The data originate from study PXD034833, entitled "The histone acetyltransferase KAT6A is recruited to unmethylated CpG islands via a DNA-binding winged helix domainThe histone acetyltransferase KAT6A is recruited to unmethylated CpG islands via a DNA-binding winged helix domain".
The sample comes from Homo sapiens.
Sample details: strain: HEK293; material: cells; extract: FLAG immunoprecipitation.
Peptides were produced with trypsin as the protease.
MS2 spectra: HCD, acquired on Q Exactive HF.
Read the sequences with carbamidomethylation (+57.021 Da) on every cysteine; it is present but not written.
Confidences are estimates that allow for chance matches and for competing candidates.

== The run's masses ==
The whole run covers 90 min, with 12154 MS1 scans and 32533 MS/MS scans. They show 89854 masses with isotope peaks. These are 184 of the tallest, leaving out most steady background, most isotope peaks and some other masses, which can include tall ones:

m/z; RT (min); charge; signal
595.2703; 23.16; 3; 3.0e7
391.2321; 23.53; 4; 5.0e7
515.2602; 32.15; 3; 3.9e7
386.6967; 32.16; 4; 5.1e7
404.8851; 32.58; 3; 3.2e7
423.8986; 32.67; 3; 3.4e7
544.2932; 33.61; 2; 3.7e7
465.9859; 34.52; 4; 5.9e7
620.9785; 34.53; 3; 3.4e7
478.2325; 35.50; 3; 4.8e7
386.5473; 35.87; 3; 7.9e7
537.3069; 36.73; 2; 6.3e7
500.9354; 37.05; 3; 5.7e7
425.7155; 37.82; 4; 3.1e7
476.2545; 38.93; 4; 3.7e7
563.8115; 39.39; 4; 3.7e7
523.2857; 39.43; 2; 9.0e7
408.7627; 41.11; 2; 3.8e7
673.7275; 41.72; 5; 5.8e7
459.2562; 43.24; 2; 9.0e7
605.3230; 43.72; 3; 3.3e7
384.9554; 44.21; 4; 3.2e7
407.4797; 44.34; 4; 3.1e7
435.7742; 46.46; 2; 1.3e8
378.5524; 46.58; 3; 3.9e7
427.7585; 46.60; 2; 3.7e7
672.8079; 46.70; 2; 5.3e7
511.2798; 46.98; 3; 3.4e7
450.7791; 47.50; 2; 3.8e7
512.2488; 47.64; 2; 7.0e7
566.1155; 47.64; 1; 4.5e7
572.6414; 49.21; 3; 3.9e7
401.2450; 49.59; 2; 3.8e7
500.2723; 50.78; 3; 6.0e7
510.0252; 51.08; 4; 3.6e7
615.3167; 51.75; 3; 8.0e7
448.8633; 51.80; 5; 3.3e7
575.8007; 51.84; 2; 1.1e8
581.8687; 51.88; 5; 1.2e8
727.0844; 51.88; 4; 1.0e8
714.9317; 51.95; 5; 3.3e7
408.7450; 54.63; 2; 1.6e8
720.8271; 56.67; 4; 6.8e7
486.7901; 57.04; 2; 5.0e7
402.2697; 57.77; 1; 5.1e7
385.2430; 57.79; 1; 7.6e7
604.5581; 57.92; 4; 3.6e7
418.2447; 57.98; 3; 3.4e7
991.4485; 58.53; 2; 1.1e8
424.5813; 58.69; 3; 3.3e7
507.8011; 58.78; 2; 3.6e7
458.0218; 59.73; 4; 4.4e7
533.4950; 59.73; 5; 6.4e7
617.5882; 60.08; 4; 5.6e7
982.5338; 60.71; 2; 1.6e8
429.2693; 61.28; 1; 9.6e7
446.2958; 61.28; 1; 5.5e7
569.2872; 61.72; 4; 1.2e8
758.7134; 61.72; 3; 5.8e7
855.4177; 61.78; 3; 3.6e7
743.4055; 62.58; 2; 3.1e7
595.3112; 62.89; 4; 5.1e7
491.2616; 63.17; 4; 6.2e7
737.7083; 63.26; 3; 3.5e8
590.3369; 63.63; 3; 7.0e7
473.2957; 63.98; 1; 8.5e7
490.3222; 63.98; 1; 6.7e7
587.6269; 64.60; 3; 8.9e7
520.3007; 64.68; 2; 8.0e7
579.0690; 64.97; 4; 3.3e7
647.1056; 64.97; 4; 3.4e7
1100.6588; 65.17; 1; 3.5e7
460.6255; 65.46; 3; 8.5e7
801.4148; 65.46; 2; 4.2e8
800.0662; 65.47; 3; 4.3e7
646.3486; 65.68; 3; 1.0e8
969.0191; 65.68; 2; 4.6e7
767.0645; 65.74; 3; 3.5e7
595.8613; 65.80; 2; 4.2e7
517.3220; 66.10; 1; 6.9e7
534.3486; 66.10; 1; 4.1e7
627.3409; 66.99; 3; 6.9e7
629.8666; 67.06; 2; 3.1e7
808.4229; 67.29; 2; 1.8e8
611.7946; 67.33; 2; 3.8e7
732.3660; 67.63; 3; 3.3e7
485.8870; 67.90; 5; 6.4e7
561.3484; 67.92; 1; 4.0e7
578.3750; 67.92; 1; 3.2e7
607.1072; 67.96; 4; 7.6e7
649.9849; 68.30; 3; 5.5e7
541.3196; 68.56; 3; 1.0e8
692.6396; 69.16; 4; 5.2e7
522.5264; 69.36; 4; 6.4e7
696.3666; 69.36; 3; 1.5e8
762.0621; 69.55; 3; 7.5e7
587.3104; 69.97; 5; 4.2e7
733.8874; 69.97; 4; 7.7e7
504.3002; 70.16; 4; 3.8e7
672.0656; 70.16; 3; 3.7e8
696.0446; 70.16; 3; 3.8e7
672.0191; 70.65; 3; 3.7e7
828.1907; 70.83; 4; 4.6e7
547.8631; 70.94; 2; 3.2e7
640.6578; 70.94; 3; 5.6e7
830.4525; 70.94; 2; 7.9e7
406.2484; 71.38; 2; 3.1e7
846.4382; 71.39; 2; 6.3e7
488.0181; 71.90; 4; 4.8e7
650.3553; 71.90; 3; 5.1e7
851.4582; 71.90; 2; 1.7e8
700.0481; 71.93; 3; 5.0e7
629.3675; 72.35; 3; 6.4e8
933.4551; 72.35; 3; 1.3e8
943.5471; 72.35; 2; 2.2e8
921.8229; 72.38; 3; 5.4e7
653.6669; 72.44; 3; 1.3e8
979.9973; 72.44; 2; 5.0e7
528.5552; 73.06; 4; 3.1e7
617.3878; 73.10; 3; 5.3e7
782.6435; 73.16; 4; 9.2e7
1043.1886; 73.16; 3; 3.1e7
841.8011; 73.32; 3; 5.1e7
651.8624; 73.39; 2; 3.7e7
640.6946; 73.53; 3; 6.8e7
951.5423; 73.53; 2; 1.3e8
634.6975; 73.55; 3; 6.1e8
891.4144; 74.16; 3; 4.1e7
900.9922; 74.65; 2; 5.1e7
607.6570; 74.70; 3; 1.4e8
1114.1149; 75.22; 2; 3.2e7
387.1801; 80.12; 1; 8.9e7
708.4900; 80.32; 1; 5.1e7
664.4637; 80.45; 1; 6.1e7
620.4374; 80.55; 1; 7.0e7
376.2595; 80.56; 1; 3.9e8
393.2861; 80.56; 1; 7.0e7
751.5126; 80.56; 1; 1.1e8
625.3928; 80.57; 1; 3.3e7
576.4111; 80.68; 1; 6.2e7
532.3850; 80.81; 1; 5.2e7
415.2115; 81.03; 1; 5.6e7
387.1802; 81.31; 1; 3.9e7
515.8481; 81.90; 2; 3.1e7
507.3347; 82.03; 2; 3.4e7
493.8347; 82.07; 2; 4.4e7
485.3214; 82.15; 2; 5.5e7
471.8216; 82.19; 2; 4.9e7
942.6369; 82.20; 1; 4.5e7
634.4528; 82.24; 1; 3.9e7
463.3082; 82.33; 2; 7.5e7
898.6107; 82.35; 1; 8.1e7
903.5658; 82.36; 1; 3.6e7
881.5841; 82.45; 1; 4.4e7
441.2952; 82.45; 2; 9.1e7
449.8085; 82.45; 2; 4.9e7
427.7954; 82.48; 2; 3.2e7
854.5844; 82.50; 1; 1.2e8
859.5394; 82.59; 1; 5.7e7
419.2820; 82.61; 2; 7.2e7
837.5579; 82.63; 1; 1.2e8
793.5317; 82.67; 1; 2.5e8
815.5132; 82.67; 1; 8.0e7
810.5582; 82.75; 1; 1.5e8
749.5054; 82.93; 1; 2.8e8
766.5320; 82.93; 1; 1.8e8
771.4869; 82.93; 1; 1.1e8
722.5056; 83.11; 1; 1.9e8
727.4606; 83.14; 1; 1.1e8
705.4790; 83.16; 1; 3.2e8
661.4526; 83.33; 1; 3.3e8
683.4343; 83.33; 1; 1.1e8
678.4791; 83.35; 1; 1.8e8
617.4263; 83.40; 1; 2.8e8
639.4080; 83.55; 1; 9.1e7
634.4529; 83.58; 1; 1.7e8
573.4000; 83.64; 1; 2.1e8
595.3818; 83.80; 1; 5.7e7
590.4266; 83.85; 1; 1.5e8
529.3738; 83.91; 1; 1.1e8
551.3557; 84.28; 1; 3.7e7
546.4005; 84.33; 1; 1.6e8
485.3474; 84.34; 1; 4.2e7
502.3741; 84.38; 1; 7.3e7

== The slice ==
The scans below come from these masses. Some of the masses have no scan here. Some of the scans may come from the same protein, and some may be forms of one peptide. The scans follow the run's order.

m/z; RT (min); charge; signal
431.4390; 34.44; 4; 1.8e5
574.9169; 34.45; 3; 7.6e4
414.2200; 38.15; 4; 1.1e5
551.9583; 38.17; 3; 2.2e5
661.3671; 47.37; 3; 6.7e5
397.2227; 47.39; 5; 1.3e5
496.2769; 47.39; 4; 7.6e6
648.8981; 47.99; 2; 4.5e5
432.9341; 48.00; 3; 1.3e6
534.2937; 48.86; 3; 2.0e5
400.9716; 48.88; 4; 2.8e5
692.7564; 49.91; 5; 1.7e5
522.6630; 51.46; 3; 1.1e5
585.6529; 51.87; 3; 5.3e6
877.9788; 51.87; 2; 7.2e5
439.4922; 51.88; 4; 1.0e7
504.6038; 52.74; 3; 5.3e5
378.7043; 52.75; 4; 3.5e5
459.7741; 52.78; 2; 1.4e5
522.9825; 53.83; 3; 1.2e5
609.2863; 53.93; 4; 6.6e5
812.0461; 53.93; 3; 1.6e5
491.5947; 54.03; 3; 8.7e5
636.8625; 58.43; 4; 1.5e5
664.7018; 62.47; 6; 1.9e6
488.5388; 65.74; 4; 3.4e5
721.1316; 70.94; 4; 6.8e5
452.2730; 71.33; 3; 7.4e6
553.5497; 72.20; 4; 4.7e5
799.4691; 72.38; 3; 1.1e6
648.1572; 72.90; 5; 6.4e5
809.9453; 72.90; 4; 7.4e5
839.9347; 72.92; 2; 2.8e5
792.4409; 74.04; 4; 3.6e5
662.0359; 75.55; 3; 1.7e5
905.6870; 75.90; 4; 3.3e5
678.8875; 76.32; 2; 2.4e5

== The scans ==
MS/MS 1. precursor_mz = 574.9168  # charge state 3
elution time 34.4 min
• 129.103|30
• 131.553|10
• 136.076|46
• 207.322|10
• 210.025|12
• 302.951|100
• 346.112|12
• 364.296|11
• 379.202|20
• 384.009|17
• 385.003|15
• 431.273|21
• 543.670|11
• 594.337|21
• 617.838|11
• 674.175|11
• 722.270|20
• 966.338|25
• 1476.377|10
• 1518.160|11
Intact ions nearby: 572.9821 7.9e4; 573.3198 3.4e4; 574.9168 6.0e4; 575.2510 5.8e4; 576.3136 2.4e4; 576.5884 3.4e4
Potential peptides:
#1 YRDDGDEDYYKQR	0.90
Source protein: DNA excision repair protein ERCC-6 (ERCC6, Q03468)
Interpreted peaks: 431.273: y_3 +KQR, 594.337: y_4 +Y, 379.202: y_5 2+ +Y, 722.270: b_6, 966.338: b_8 +ED, 136.076: imm. Y

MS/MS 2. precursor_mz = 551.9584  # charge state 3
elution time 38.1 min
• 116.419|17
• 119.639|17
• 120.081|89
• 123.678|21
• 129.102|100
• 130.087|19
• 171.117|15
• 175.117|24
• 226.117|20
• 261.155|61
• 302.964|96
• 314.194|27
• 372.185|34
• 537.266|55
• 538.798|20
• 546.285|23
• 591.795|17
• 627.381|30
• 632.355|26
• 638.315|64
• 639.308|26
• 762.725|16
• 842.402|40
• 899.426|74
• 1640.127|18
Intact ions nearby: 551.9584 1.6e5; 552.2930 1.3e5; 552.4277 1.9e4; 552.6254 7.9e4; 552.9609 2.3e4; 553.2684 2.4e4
Potential peptides:
#1 KKIEQQGGFTFENK	0.99
Source protein: Importin-8 (IPO8, O15397)
Interpreted peaks: 261.155: y_2 +NK, 537.266: y_4 +FE, 638.315: y_5 +T, 842.402: y_7 +GF, 899.426: y_8 +G, 129.102: b_2 2+ +KK, 627.381: b_5 +IEQ, 314.194: b_5 2+, 130.087: y_1-NH3, 372.185: y_3-H2O, 546.285: precursor-NH3 3+, 120.081: imm. F

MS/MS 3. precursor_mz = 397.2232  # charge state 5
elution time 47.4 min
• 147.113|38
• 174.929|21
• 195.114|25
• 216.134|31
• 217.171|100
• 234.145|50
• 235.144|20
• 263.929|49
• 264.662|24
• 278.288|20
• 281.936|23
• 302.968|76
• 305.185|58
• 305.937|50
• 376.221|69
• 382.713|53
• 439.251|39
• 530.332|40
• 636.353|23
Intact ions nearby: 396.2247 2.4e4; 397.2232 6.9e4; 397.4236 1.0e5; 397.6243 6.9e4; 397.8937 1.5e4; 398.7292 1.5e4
Potential peptides:
#1 ARAHSIQIMKVEEIAASK	0.90
Source protein: Large ribosomal subunit protein eL20 (RPL18A, Q02543)
Interpreted peaks: 147.113: y_1 +K, 234.145: y_2 +S, 305.185: y_3 +A, 376.221: y_4 +A, 636.353: b_6, 382.713: b_7 2+ +Q, 439.251: b_8 2+ +I, 216.134: y_2-H2O

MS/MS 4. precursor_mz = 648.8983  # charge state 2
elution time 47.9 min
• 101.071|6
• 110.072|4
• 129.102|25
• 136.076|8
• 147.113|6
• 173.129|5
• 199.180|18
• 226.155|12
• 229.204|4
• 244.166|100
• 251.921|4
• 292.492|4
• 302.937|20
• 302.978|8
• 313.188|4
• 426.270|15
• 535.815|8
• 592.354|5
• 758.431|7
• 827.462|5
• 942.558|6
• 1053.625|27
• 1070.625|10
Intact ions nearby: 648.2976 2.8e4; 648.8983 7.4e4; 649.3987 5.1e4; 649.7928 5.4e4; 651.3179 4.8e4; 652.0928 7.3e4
Potential peptides:
#1 IIQALKGTIDPK	0.99
Source protein: Importin-8 (IPO8, O15397)
Interpreted peaks: 147.113: y_1 +K, 244.166: y_2 +P, 758.431: y_7, 942.558: y_9 +AL, 1070.625: y_10 +Q, 535.815: y_10 2+, 592.354: y_11 2+ +I, 426.270: b_4, 1053.625: b_10, 129.102: y_1-H2O, 226.155: y_2-H2O, 199.180: a_2, 313.188: int. IQA, 101.071: imm. Q

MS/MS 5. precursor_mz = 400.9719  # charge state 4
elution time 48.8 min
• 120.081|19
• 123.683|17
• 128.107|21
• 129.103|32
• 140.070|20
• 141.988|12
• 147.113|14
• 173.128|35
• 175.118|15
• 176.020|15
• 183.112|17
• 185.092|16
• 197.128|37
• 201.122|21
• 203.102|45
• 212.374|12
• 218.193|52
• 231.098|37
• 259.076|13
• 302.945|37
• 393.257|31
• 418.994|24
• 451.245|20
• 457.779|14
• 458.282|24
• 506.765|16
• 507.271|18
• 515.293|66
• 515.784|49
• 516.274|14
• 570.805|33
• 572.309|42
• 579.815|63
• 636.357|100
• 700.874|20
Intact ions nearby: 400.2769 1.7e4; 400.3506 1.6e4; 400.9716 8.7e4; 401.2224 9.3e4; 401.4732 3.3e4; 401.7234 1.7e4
Potential peptides:
#1 VTELEDEVRNLRK	0.99
Source protein: WD repeat-containing protein 18 (WDR18, Q9BV38)
Interpreted peaks: 147.113: y_1 +K, 393.257: y_6 2+, 457.779: y_7 2+ +E, 515.293: y_8 2+ +D, 579.815: y_9 2+ +E, 636.357: y_10 2+ +L, 700.874: y_11 2+ +E, 201.122: b_2 +VT, 129.103: y_1-H2O, 570.805: y_9-H2O 2+, 183.112: b_2-H2O, 173.128: a_2, 203.102: int. TE-CO, 231.098: int. TE

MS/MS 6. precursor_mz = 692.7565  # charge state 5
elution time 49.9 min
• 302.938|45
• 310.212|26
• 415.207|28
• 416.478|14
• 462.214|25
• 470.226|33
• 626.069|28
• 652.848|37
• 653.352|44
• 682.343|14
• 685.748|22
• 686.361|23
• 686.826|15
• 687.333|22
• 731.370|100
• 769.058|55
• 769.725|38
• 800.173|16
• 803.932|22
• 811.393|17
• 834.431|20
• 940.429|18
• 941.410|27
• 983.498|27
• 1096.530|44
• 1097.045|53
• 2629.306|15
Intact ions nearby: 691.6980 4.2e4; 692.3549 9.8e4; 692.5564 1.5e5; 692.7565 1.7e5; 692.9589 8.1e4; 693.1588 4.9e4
Potential peptides:
#1 QKKEGEEQPVLPEETESSKPGPSAHDLAAQLK picked at isotope +2	0.90
Source protein: E3 ubiquitin-protein ligase UBR5 (UBR5, O95071)
Interpreted peaks: 652.848: y_13 2+, 803.932: y_16 2+ +SSK, 983.498: y_19 2+ +ETE, 1096.530: y_21 2+ +PE, 731.370: y_21 3+, 769.058: y_22 3+ +L, 834.431: y_24 3+ +PV, 2629.306: y_25 +Q, 415.207: b_7 2+, 811.393: b_14 2+, 682.343: b_6-H2O, 940.429: b_8-NH3, 470.226: b_8-H2O 2+, 310.212: int. PVL, 653.352: y_13 2+ isotope

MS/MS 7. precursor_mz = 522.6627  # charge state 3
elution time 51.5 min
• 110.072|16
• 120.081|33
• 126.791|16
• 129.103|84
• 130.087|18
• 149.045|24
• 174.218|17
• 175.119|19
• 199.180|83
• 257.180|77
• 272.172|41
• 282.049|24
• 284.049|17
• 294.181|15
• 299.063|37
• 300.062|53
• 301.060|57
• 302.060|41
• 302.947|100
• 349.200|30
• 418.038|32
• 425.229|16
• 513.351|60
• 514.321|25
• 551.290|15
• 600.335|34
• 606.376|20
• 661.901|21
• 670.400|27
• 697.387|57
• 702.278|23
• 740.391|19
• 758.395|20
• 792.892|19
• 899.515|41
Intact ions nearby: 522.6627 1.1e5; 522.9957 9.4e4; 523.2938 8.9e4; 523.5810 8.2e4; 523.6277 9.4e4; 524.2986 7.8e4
Potential peptides:
#1 IIQALKGTIDPKLR	0.90
Source protein: Importin-8 (IPO8, O15397)
Interpreted peaks: 175.119: y_1 +R, 513.351: y_4 +PKL, 257.180: y_4 2+, 899.515: y_8, 514.321: y_9 2+ +K, 606.376: y_11 2+ +AL, 670.400: y_12 2+ +Q, 661.901: y_12-NH3 2+, 199.180: a_2

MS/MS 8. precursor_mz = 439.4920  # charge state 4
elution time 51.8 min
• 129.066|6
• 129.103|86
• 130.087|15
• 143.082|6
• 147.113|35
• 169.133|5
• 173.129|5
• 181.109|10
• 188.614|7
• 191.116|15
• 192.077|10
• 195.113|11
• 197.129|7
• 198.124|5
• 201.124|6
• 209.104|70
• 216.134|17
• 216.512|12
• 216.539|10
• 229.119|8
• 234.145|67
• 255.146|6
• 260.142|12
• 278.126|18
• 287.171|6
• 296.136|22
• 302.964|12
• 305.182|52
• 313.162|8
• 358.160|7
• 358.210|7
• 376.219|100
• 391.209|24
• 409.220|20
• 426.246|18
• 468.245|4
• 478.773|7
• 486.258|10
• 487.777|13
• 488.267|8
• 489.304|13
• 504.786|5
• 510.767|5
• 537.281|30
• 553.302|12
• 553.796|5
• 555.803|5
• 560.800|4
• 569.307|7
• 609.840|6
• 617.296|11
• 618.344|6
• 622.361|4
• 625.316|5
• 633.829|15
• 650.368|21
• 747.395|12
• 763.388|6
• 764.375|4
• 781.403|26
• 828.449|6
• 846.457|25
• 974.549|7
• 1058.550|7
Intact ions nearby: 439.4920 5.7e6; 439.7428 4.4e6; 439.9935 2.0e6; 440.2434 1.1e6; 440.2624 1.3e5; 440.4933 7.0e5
Against scan 3, the neutral mass is about 227.14 Da lighter. The peaks in common include that scan's y_1, y_2, y_3 and y_4. Moved by the same mass: scan 3's b_6 to 409.220 (b_4 here).
Potential peptides:
#1 AHSIQIMKVEEIAASK	0.99
Source protein: Large ribosomal subunit protein eL20 (RPL18A, Q02543)
Interpreted peaks: 147.113: y_1 +K, 234.145: y_2 +S, 305.182: y_3 +A, 376.219: y_4 +A, 188.614: y_4 2+, 489.304: y_5 +I, 618.344: y_6 +E, 747.395: y_7 +E, 846.457: y_8 +V, 974.549: y_9 +K, 487.777: y_9 2+, 553.302: y_10 2+ +M, 609.840: y_11 2+ +I, 209.104: b_2 +AH, 296.136: b_3 +S, 409.220: b_4 +I, 537.281: b_5 +Q, 650.368: b_6 +I, 781.403: b_7 +M, 391.209: b_7 2+, 504.786: b_9 2+ +KV, 569.307: b_10 2+ +E, 633.829: b_11 2+ +E, 129.103: y_1-H2O, 130.087: y_1-NH3, 216.134: y_2-H2O, 287.171: y_3-H2O, 358.210: y_4-H2O, 828.449: y_8-H2O, 478.773: y_9-H2O 2+, 278.126: b_3-H2O, 763.388: b_7-H2O, 764.375: b_7-NH3, 560.800: b_10-NH3 2+, 625.316: b_11-NH3 2+, 181.109: a_2, 143.082: int. AA, 173.129: int. SI-CO, 201.124: int. SI, 229.119: int. VE, 260.142: int. MK, 358.160: int. VEE, 486.258: int. KVEE

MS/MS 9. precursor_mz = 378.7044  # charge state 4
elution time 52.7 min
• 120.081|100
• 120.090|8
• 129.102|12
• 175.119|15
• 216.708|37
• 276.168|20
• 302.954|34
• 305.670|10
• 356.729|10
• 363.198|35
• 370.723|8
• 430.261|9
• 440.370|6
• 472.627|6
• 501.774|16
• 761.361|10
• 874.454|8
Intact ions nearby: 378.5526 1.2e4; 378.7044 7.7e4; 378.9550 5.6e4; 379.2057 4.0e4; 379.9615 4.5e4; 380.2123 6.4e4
Potential peptides:
#1 KINRDLFDFSTR	0.90
Source protein: WD repeat-containing protein 18 (WDR18, Q9BV38)
Interpreted peaks: 175.119: y_1 +R, 276.168: y_2 +T, 363.198: y_3 +S, 370.723: b_6 2+, 501.774: b_8 2+ +FD, 305.670: b_5-NH3 2+, 120.081: imm. F

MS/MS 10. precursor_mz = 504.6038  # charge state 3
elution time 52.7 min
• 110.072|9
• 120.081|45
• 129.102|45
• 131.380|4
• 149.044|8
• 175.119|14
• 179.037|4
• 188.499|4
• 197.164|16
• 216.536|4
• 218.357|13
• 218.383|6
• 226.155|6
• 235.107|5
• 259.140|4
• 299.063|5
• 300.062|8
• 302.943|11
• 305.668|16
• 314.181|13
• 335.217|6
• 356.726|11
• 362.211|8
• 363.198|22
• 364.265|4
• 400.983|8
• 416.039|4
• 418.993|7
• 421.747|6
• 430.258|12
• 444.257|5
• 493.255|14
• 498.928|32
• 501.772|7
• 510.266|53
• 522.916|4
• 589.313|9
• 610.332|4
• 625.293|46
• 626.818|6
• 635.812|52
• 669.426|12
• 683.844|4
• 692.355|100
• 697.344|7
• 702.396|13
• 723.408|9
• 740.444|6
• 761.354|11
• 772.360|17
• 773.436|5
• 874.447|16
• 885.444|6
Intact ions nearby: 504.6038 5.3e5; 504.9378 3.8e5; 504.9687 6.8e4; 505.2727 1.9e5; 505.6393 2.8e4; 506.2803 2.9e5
Same neutral mass as scan 9, at another charge and at about the same time. Shared peaks include scan 9's b_8 2+, y_1 and y_3.
Potential peptides:
#1 KINRDLFDFSTR	0.99
Source protein: WD repeat-containing protein 18 (WDR18, Q9BV38)
Interpreted peaks: 175.119: y_1 +R, 363.198: y_3 +ST, 510.266: y_4 +F, 625.293: y_5 +D, 772.360: y_6 +F, 885.444: y_7 +L, 635.812: y_10 2+ +NRD, 692.355: y_11 2+ +I, 314.181: b_5 2+, 740.444: b_6 +L, 444.257: b_7 2+ +F, 501.772: b_8 2+ +D, 259.140: y_2-NH3, 683.844: y_11-NH3 2+, 610.332: b_5-NH3, 305.668: b_5-NH3 2+, 723.408: b_6-NH3, 362.211: b_6-NH3 2+, 493.255: b_8-NH3 2+, 498.928: precursor-NH3 3+, 235.107: int. FS, 120.081: imm. F

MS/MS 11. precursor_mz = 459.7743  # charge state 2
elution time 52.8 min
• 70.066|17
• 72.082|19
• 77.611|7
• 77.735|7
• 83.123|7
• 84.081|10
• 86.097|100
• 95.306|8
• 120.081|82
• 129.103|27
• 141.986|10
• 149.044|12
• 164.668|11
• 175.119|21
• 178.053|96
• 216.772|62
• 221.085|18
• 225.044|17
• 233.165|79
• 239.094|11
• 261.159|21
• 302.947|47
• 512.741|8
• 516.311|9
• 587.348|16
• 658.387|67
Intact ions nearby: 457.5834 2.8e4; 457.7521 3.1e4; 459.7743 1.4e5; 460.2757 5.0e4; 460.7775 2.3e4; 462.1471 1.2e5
Potential peptides:
#1 FIAAVIER	0.99
Source protein: VWFA and cache domain-containing protein 1 (CACHD1, Q5VU97)
Interpreted peaks: 175.119: y_1 +R, 516.311: y_4 +VIE, 587.348: y_5 +A, 658.387: y_6 +A, 261.159: b_2 +FI, 233.165: a_2, 72.082: imm. V, 86.097: imm. L/I, 120.081: imm. F

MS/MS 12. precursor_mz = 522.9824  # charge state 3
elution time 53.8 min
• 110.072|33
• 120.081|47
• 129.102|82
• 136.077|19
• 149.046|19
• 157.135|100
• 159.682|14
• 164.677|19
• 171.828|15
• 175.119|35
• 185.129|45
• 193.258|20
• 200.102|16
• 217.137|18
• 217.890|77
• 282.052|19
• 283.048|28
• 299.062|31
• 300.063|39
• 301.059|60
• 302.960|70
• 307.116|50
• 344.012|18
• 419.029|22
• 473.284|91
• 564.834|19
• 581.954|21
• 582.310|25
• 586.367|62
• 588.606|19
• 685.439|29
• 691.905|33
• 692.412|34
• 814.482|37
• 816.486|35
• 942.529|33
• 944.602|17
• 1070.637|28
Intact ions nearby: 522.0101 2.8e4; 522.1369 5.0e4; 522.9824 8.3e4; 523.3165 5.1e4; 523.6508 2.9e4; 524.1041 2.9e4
Potential peptides:
#1 ALLAQKQEVLGQLR	0.99
Source protein: E3 ubiquitin-protein ligase TRIM56 (TRIM56, Q9BRZ2)
Interpreted peaks: 175.119: y_1 +R, 473.284: y_4 +GQL, 586.367: y_5 +L, 685.439: y_6 +V, 814.482: y_7 +E, 942.529: y_8 +Q, 1070.637: y_9 +K, 691.905: y_12 2+ +LAQ, 185.129: b_2 +AL, 157.135: a_2, 692.412: y_12 2+ isotope

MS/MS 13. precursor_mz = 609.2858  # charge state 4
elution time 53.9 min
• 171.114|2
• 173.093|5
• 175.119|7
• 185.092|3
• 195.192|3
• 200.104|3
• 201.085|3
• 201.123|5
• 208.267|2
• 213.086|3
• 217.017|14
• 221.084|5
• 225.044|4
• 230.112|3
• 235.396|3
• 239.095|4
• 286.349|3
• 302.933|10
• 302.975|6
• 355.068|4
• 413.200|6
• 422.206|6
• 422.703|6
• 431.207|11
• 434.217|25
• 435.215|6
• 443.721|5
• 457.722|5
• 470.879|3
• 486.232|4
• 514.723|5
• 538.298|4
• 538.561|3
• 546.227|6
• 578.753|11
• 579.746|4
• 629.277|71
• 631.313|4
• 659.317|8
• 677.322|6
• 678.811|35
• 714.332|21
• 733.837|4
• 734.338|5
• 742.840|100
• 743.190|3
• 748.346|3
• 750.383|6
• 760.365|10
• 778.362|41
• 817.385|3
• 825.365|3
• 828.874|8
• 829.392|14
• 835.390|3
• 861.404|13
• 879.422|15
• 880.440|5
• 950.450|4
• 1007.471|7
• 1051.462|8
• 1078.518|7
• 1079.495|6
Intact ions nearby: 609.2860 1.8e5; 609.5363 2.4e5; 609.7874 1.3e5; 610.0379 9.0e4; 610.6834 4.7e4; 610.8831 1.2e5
Potential peptides:
#1 EYRDLTTAGAVTQCYRDMGAR	0.99
Source protein: Large ribosomal subunit protein eL20 (RPL18A, Q02543)
Interpreted peaks: 175.119: y_1 +R, 434.217: y_4 +MGA, 514.723: y_8 2+, 578.753: y_9 2+ +Q, 629.277: y_10 2+ +T, 678.811: y_11 2+ +V, 714.332: y_12 2+ +A, 742.840: y_13 2+ +G, 828.874: y_15 2+ +TA, 677.322: b_5, 879.422: b_7 +TT, 950.450: b_8 +A, 1007.471: b_9 +G, 1078.518: b_10 +A, 733.837: y_13-H2O 2+, 431.207: b_3-H2O, 546.227: b_4-H2O, 659.317: b_5-H2O, 760.365: b_6-H2O, 861.404: b_7-H2O, 631.313: b_12-NH3 2+, 171.114: int. AV, 173.093: int. TA, 200.104: int. AGA, 201.123: int. VT, 230.112: int. TQ, 734.338: y_13-H2O 2+ isotope

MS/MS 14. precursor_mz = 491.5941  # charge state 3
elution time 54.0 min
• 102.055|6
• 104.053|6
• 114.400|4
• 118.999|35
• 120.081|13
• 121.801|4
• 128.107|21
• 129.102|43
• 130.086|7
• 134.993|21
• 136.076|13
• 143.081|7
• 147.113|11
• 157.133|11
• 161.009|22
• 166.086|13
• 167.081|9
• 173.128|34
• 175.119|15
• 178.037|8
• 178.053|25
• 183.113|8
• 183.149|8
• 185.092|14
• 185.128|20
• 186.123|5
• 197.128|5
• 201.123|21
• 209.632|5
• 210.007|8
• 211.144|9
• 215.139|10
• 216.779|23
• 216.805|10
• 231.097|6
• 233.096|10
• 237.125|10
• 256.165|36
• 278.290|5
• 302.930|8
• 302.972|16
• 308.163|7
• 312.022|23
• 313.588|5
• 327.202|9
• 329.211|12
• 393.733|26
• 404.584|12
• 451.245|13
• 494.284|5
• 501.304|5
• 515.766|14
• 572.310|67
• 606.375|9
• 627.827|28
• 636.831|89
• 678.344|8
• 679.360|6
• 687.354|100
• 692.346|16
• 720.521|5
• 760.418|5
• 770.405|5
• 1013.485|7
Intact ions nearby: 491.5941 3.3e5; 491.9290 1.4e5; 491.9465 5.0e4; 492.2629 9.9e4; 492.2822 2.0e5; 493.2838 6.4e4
Against scan 5, this peptide measures about 128.10 Da lighter. Shared peaks include that scan's b_2. Moved by the same mass, divided by the ion's charge: that scan's y_6 2+ to 329.211 (y_5 2+ here), y_7 2+ to 393.733 (y_6 2+ here), y_8 2+ to 451.245 (y_7 2+ here), y_9 2+ to 515.766 (y_8 2+ here), y_10 2+ to 572.310 (y_9 2+ here).
Potential peptides:
#1 VTELEDEVRNLR	0.99
Source protein: WD repeat-containing protein 18 (WDR18, Q9BV38)
Interpreted peaks: 175.119: y_1 +R, 329.211: y_5 2+, 393.733: y_6 2+ +E, 451.245: y_7 2+ +D, 515.766: y_8 2+ +E, 572.310: y_9 2+ +L, 636.831: y_10 2+ +E, 687.354: y_11 2+ +T, 201.123: b_2 +VT, 627.827: y_10-H2O 2+, 678.344: y_11-H2O 2+, 183.113: b_2-H2O, 173.128: a_2, 231.097: int. TE, 102.055: imm. E

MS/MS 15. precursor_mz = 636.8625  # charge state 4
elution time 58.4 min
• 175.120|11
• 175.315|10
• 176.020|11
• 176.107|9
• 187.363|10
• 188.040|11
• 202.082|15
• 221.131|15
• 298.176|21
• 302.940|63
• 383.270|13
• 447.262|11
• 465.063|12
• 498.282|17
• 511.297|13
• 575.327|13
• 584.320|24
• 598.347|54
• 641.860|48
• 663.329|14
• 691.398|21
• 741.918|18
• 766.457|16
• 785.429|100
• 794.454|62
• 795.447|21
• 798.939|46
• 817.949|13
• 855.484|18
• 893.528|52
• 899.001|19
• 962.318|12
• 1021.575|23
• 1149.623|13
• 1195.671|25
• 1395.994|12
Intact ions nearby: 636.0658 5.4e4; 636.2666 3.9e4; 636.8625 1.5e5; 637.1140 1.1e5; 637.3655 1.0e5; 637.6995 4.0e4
Potential peptides:
#1 TASRPAPLVQQLSPSLLPNSKSPR	0.90
Source protein: ATPase MORC2 (MORC2, Q9Y6X9)
Interpreted peaks: 175.120: y_1 +R, 785.429: y_7, 1195.671: y_11, 598.347: y_11 2+, 641.860: y_12 2+ +S, 584.320: b_6, 794.454: b_8 +PL, 893.528: b_9 +V, 447.262: b_9 2+, 1021.575: b_10 +Q, 511.297: b_10 2+, 1149.623: b_11 +Q, 575.327: b_11 2+, 817.949: y_15-NH3 2+, 766.457: a_8, 202.082: int. NS, 298.176: int. LSP

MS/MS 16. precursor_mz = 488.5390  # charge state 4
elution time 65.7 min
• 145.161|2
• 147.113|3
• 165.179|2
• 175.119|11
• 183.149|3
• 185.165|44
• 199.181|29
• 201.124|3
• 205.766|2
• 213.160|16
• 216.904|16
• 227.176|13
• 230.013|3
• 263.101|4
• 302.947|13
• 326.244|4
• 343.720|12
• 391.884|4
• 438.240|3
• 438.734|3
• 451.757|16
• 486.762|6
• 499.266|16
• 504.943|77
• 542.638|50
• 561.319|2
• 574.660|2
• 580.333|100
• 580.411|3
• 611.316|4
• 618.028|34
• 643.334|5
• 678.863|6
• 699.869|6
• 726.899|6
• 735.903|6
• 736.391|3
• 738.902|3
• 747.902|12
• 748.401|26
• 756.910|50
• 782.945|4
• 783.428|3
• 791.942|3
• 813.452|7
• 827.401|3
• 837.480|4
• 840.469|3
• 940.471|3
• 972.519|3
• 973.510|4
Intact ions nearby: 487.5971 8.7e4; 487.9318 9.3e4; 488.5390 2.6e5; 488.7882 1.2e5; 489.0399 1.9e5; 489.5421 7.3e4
Potential peptides:
#1 VLLLPLERDSELLRER	0.99
Source protein: E3 ubiquitin-protein ligase UBR5 (UBR5, O95071)
Interpreted peaks: 175.119: y_1 +R, 343.720: y_5 2+, 451.757: y_7 2+ +SE, 391.884: y_9 3+ +RD, 756.910: y_12 2+ +PLE, 504.943: y_12 3+, 813.452: y_13 2+ +L, 542.638: y_13 3+, 580.333: y_14 3+ +L, 618.028: y_15 3+ +L, 213.160: b_2 +VL, 326.244: b_3 +L, 643.334: y_10-NH3 2+, 699.869: y_11-NH3 2+, 747.902: y_12-H2O 2+, 748.401: y_12-NH3 2+, 185.165: a_2, 199.181: int. LL-CO, 227.176: int. LL, 611.316: int. PLERD

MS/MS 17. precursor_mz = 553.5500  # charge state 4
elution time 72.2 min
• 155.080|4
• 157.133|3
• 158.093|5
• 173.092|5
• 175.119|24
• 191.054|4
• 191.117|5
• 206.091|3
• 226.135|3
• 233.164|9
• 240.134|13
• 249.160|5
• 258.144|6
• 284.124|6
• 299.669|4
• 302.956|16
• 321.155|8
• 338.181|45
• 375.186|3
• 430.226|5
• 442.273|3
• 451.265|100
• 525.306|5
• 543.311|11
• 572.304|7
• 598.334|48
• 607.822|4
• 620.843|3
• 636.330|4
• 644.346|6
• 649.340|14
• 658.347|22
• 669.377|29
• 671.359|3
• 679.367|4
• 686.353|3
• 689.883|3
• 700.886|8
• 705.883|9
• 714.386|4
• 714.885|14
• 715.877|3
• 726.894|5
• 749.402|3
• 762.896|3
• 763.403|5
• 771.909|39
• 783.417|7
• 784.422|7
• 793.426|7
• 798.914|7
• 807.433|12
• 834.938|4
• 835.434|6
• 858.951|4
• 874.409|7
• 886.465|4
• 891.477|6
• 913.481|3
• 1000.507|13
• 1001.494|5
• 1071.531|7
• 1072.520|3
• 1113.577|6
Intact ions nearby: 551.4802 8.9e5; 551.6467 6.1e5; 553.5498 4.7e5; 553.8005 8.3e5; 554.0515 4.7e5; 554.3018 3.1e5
Potential peptides:
#1 ATEKISEDLRATLNAFLYR	0.99
Source protein: ATPase family AAA domain-containing protein 3A (ATAD3A, Q9NVI7) (or a close relative)
Interpreted peaks: 175.119: y_1 +R, 338.181: y_2 +Y, 451.265: y_3 +L, 226.135: y_3 2+, 598.334: y_4 +F, 299.669: y_4 2+, 669.377: y_5 +A, 783.417: y_6 +N, 726.894: y_12 2+, 834.938: y_14 2+ +SE, 891.477: y_15 2+ +I, 173.092: b_2 +AT, 430.226: b_4 +EK, 543.311: b_5 +I, 874.409: b_8 +SED, 572.304: b_10 2+ +LR, 607.822: b_11 2+ +A, 658.347: b_12 2+ +T, 714.885: b_13 2+ +L, 771.909: b_14 2+ +N, 807.433: b_15 2+ +A, 158.093: y_1-NH3, 321.155: y_2-NH3, 155.080: b_2-H2O, 284.124: b_3-H2O, 525.306: b_5-H2O, 649.340: b_12-H2O 2+, 705.883: b_13-H2O 2+, 762.896: b_14-H2O 2+, 763.403: b_14-NH3 2+, 798.914: b_15-NH3 2+, 240.134: int. EK-H2O, 258.144: int. EK, 442.273: int. LRAT, 835.434: y_14 2+ isotope

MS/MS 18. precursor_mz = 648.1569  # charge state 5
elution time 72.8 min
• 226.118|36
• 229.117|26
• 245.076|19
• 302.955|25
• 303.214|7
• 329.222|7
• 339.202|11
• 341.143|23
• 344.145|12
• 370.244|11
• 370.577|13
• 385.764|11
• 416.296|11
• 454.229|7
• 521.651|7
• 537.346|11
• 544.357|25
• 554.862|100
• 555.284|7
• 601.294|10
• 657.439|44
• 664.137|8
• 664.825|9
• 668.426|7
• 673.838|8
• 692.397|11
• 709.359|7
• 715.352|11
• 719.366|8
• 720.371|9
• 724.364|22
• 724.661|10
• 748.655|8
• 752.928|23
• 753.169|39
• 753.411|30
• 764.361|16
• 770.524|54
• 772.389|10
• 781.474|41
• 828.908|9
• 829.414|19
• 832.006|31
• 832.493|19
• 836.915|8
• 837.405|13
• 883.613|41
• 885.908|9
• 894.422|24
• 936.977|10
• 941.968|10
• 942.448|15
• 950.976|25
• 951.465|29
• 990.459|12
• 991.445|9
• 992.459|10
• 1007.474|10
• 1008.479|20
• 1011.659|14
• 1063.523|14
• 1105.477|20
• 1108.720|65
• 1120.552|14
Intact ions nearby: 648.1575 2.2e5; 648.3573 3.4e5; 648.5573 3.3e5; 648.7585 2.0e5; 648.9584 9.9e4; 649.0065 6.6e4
Potential peptides:
#1 DLDELSRYPEDKITPENLPQILLQLKR	0.99
Source protein: Matrin-3 (MATR3, P43243)
Interpreted peaks: 303.214: y_2 +KR, 416.296: y_3 +L, 544.357: y_4 +Q, 657.439: y_5 +L, 329.222: y_5 2+, 770.524: y_6 +L, 385.764: y_6 2+, 883.613: y_7 +I, 1011.659: y_8 +Q, 1108.720: y_9 +P, 554.862: y_9 2+, 370.244: y_9 3+, 668.426: y_11 2+ +NL, 781.474: y_13 2+ +PE, 832.006: y_14 2+ +T, 229.117: b_2 +DL, 344.145: b_3 +D, 829.414: b_7, 992.459: b_8 +Y, 951.465: b_16 2+, 1008.479: b_17 2+ +N, 942.448: b_16-H2O 2+, 226.118: int. PQ, 245.076: int. DE, 339.202: int. LPQ, 341.143: int. PEN, 454.229: int. PENL, 370.577: y_9 3+ isotope

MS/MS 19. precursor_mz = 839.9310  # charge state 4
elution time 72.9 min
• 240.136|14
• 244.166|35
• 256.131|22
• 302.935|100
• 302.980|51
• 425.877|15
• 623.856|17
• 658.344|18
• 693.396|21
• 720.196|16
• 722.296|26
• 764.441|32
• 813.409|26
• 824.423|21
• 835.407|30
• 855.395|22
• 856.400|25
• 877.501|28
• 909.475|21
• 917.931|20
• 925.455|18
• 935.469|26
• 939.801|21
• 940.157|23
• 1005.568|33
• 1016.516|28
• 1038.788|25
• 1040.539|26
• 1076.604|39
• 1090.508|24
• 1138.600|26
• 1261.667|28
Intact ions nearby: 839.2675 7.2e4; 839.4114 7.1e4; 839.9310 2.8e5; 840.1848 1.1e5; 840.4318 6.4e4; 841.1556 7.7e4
Potential peptides:
#1 SPASDTYIVFGEAKIEDLSQQAQLAAAEKFK picked at isotope +1	0.80
#2 SPASDTYIVFGEAKIEDLSQ(deam)QAQLAAAEKFK	0.05
#3 SPASDTYIVFGEAKIEDLSQQ(deam)AQLAAAEKFK	0.05
Deamidation and a 13C precursor both add about 1 Da.
Source protein: Nascent polypeptide-associated complex subunit alpha (NACA, Q13765)
Interpreted peaks, taking the likeliest candidate: 693.396: y_6, 764.441: y_7 +A, 877.501: y_8 +L, 1005.568: y_9 +Q, 1076.604: y_10 +A, 824.423: y_15 2+, 256.131: b_3 +SPA, 722.296: b_7, 658.344: y_12-NH3 2+

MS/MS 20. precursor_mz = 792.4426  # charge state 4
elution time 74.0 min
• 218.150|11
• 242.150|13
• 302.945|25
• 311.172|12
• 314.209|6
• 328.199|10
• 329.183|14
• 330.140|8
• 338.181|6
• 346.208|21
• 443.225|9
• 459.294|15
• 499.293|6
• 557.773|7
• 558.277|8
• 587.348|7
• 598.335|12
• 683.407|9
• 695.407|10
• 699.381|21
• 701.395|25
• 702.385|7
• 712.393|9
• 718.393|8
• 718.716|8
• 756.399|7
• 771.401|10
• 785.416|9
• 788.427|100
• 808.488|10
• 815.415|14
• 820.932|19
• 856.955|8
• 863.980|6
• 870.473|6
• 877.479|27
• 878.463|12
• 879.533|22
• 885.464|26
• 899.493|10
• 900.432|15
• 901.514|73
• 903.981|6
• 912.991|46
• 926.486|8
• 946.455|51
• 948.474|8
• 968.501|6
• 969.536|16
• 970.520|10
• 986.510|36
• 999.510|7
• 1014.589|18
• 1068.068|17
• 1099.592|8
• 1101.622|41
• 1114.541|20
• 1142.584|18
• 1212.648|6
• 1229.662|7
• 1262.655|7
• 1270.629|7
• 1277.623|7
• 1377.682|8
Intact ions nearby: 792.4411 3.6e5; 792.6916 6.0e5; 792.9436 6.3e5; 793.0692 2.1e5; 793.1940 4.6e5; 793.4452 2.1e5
Potential peptides:
#1 SLIEDKEMPVKVEAALALQSLISNQIQAK	0.99
Source protein: Importin-8 (IPO8, O15397)
Interpreted peaks: 218.150: y_2 +AK, 346.208: y_3 +Q, 459.294: y_4 +I, 587.348: y_5 +Q, 701.395: y_6 +N, 788.427: y_7 +S, 901.514: y_8 +I, 1014.589: y_9 +L, 1101.622: y_10 +S, 899.493: y_17 2+, 314.209: b_3 +SLI, 558.277: b_5 +ED, 815.415: b_7 +KE, 946.455: b_8 +M, 1142.584: b_10 +PV, 785.416: b_14 2+, 820.932: b_15 2+ +A, 877.479: b_16 2+ +L, 912.991: b_17 2+ +A, 969.536: b_18 2+ +L, 718.393: b_20 3+ +QS, 328.199: y_3-H2O, 329.183: y_3-NH3, 771.401: y_7-NH3, 499.293: y_9-NH3 2+, 1212.648: y_11-NH3, 903.981: b_17-H2O 2+, 1068.068: b_20-H2O 2+, 242.150: int. LQ, 330.140: int. SNQ, 443.225: int. ISNQ

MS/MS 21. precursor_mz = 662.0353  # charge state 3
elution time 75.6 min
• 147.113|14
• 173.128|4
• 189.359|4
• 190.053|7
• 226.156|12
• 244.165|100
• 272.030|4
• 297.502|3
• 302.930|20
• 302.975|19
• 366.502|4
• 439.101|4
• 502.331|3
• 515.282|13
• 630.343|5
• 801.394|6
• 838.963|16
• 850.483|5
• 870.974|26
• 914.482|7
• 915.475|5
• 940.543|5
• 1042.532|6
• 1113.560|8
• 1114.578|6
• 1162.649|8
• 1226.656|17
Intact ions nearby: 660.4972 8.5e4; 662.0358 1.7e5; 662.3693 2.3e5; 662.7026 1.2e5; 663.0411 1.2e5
Against scan 4, the neutral mass is about 687.30 Da heavier. Recurring here: scan 4's y_1 and y_2. Shifted by that mass: that scan's b_4 to 1113.560 (b_9 here).
Potential peptides:
#1 (ac)-M(ox)DLNRIIQALKGTIDPK	0.99
Source protein: Importin-8 (IPO8, O15397)
Interpreted peaks: 147.113: y_1 +K, 244.165: y_2 +P, 630.343: y_6, 190.053: b_1 +(ac)-M(ox), 801.394: b_6, 914.482: b_7 +I, 1042.532: b_8 +Q, 1113.560: b_9 +A, 1226.656: b_10 +L, 870.974: b_15 2+, 226.156: y_2-H2O, 850.483: b_7-CH4SO, 1162.649: b_10-CH4SO

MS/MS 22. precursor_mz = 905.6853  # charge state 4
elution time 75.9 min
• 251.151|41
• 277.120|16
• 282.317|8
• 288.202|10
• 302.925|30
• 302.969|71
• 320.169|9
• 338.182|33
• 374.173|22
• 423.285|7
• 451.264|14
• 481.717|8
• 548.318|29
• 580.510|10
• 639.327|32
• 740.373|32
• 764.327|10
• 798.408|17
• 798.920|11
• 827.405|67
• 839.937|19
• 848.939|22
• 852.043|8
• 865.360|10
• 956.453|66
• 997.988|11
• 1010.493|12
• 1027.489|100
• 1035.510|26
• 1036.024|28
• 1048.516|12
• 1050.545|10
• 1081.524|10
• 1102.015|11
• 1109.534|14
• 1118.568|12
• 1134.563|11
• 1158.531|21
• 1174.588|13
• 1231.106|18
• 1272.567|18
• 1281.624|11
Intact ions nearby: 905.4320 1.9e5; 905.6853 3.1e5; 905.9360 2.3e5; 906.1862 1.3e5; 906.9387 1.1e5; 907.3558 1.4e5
Potential peptides:
#1 IHSPIPDMSKFATGITPFEFENMAESTGMYLR picked at isotope +2	0.90
Source protein: Zinc finger CCHC domain-containing protein 8 (ZCCHC8, Q6NZY4)
Interpreted peaks: 288.202: y_2 +LR, 451.264: y_3 +Y, 639.327: y_5 +GM, 320.169: y_5 2+, 740.373: y_6 +T, 827.405: y_7 +S, 956.453: y_8 +E, 1027.489: y_9 +A, 1158.531: y_10 +M, 1272.567: y_11 +N, 251.151: b_2 +IH, 338.182: b_3 +S, 548.318: b_5 +PI, 798.408: b_15 2+, 848.939: b_16 2+ +T, 1035.510: b_19 2+ +PFE, 839.937: b_16-H2O 2+, 277.120: int. FE, 374.173: int. PFE, 764.327: int. PFEFEN

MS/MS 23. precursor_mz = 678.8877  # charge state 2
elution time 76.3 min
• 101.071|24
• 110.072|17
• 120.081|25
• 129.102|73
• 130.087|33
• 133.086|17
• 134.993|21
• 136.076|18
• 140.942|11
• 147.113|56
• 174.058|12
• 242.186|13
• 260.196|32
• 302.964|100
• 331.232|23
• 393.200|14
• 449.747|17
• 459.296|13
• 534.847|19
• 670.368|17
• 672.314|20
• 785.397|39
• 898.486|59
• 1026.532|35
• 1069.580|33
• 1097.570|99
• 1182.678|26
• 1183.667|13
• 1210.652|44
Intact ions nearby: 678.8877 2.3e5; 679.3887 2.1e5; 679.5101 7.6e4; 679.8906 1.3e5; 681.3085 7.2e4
Potential peptides:
#1 (ac)-MDLNRIIQALK	0.99
Source protein: Importin-8 (IPO8, O15397)
Interpreted peaks: 147.113: y_1 +K, 260.196: y_2 +L, 331.232: y_3 +A, 459.296: y_4 +Q, 534.847: y_9 2+, 174.058: b_1 +(ac)-M, 672.314: b_5, 785.397: b_6 +I, 393.200: b_6 2+, 898.486: b_7 +I, 449.747: b_7 2+, 1026.532: b_8 +Q, 1097.570: b_9 +A, 1210.652: b_10 +L, 129.102: y_1-H2O, 130.087: y_1-NH3, 242.186: y_2-H2O, 1069.580: a_9, 670.368: precursor-NH3 2+, 101.071: imm. Q

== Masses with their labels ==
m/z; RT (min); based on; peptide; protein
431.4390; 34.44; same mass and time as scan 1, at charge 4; YRDDGDEDYYKQR; ERCC6
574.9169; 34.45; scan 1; YRDDGDEDYYKQR; ERCC6
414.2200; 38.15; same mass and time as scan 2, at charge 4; KKIEQQGGFTFENK; IPO8
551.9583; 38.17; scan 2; KKIEQQGGFTFENK; IPO8
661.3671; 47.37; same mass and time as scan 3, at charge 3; ARAHSIQIMKVEEIAASK; RPL18A
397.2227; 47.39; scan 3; ARAHSIQIMKVEEIAASK; RPL18A
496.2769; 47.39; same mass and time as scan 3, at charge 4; ARAHSIQIMKVEEIAASK; RPL18A
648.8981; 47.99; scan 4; IIQALKGTIDPK; IPO8
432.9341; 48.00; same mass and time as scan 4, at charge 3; IIQALKGTIDPK; IPO8
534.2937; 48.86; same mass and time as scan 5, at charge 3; VTELEDEVRNLRK; WDR18
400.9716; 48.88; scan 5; VTELEDEVRNLRK; WDR18
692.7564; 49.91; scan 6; QKKEGEEQPVLPEETESSKPGPSAHDLAAQLK picked at isotope +2; UBR5
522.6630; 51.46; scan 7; IIQALKGTIDPKLR; IPO8
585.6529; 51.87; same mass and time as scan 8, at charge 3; AHSIQIMKVEEIAASK; RPL18A
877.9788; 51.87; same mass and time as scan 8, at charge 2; AHSIQIMKVEEIAASK; RPL18A
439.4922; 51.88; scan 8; AHSIQIMKVEEIAASK; RPL18A
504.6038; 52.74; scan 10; KINRDLFDFSTR; WDR18
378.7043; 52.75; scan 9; KINRDLFDFSTR; WDR18
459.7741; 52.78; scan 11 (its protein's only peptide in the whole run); FIAAVIER; CACHD1 (rests on one peptide)
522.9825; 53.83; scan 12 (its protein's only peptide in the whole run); ALLAQKQEVLGQLR; TRIM56 (rests on one peptide)
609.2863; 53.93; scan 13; EYRDLTTAGAVTQCYRDMGAR; RPL18A
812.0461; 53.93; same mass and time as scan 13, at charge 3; EYRDLTTAGAVTQCYRDMGAR; RPL18A
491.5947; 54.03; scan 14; VTELEDEVRNLR; WDR18
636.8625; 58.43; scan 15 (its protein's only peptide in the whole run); TASRPAPLVQQLSPSLLPNSKSPR; MORC2 (rests on one peptide)
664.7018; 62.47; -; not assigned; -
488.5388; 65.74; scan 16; VLLLPLERDSELLRER; UBR5
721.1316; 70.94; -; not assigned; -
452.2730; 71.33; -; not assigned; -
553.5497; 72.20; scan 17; ATEKISEDLRATLNAFLYR; ATAD3A (or a close relative)
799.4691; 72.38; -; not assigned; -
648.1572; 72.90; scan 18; DLDELSRYPEDKITPENLPQILLQLKR; MATR3
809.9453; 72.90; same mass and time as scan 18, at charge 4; DLDELSRYPEDKITPENLPQILLQLKR; MATR3
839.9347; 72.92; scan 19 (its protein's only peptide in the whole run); SPASDTYIVFGEAKIEDLSQQAQLAAAEKFK picked at isotope +1 (uncertain); NACA (rests on one peptide)
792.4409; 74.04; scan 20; SLIEDKEMPVKVEAALALQSLISNQIQAK; IPO8
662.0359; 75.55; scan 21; (ac)-M(ox)DLNRIIQALKGTIDPK; IPO8
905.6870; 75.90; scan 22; IHSPIPDMSKFATGITPFEFENMAESTGMYLR picked at isotope +2; ZCCHC8
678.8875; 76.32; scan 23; (ac)-MDLNRIIQALK; IPO8

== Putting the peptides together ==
- Scans 2, 4, 7, 20, 21 and 23: 6 peptides of Importin-8 (IPO8, O15397). These scans cover residues 1-19, 505-533 and 1009-1022 of its 1037 residues.
- Scans 3, 8 and 13: 3 peptides of Large ribosomal subunit protein eL20 (RPL18A, Q02543). These scans cover residues 96-116 and 119-136 of its 176 residues.
- Scans 5, 9, 10 and 14: 3 peptides of WD repeat-containing protein 18 (WDR18, Q9BV38). These scans cover residues 402-425 of its 432 residues.
- Scans 6 and 16: 2 peptides of E3 ubiquitin-protein ligase UBR5 (UBR5, O95071). These scans cover residues 296-311 and 2118-2149 of its 2799 residues.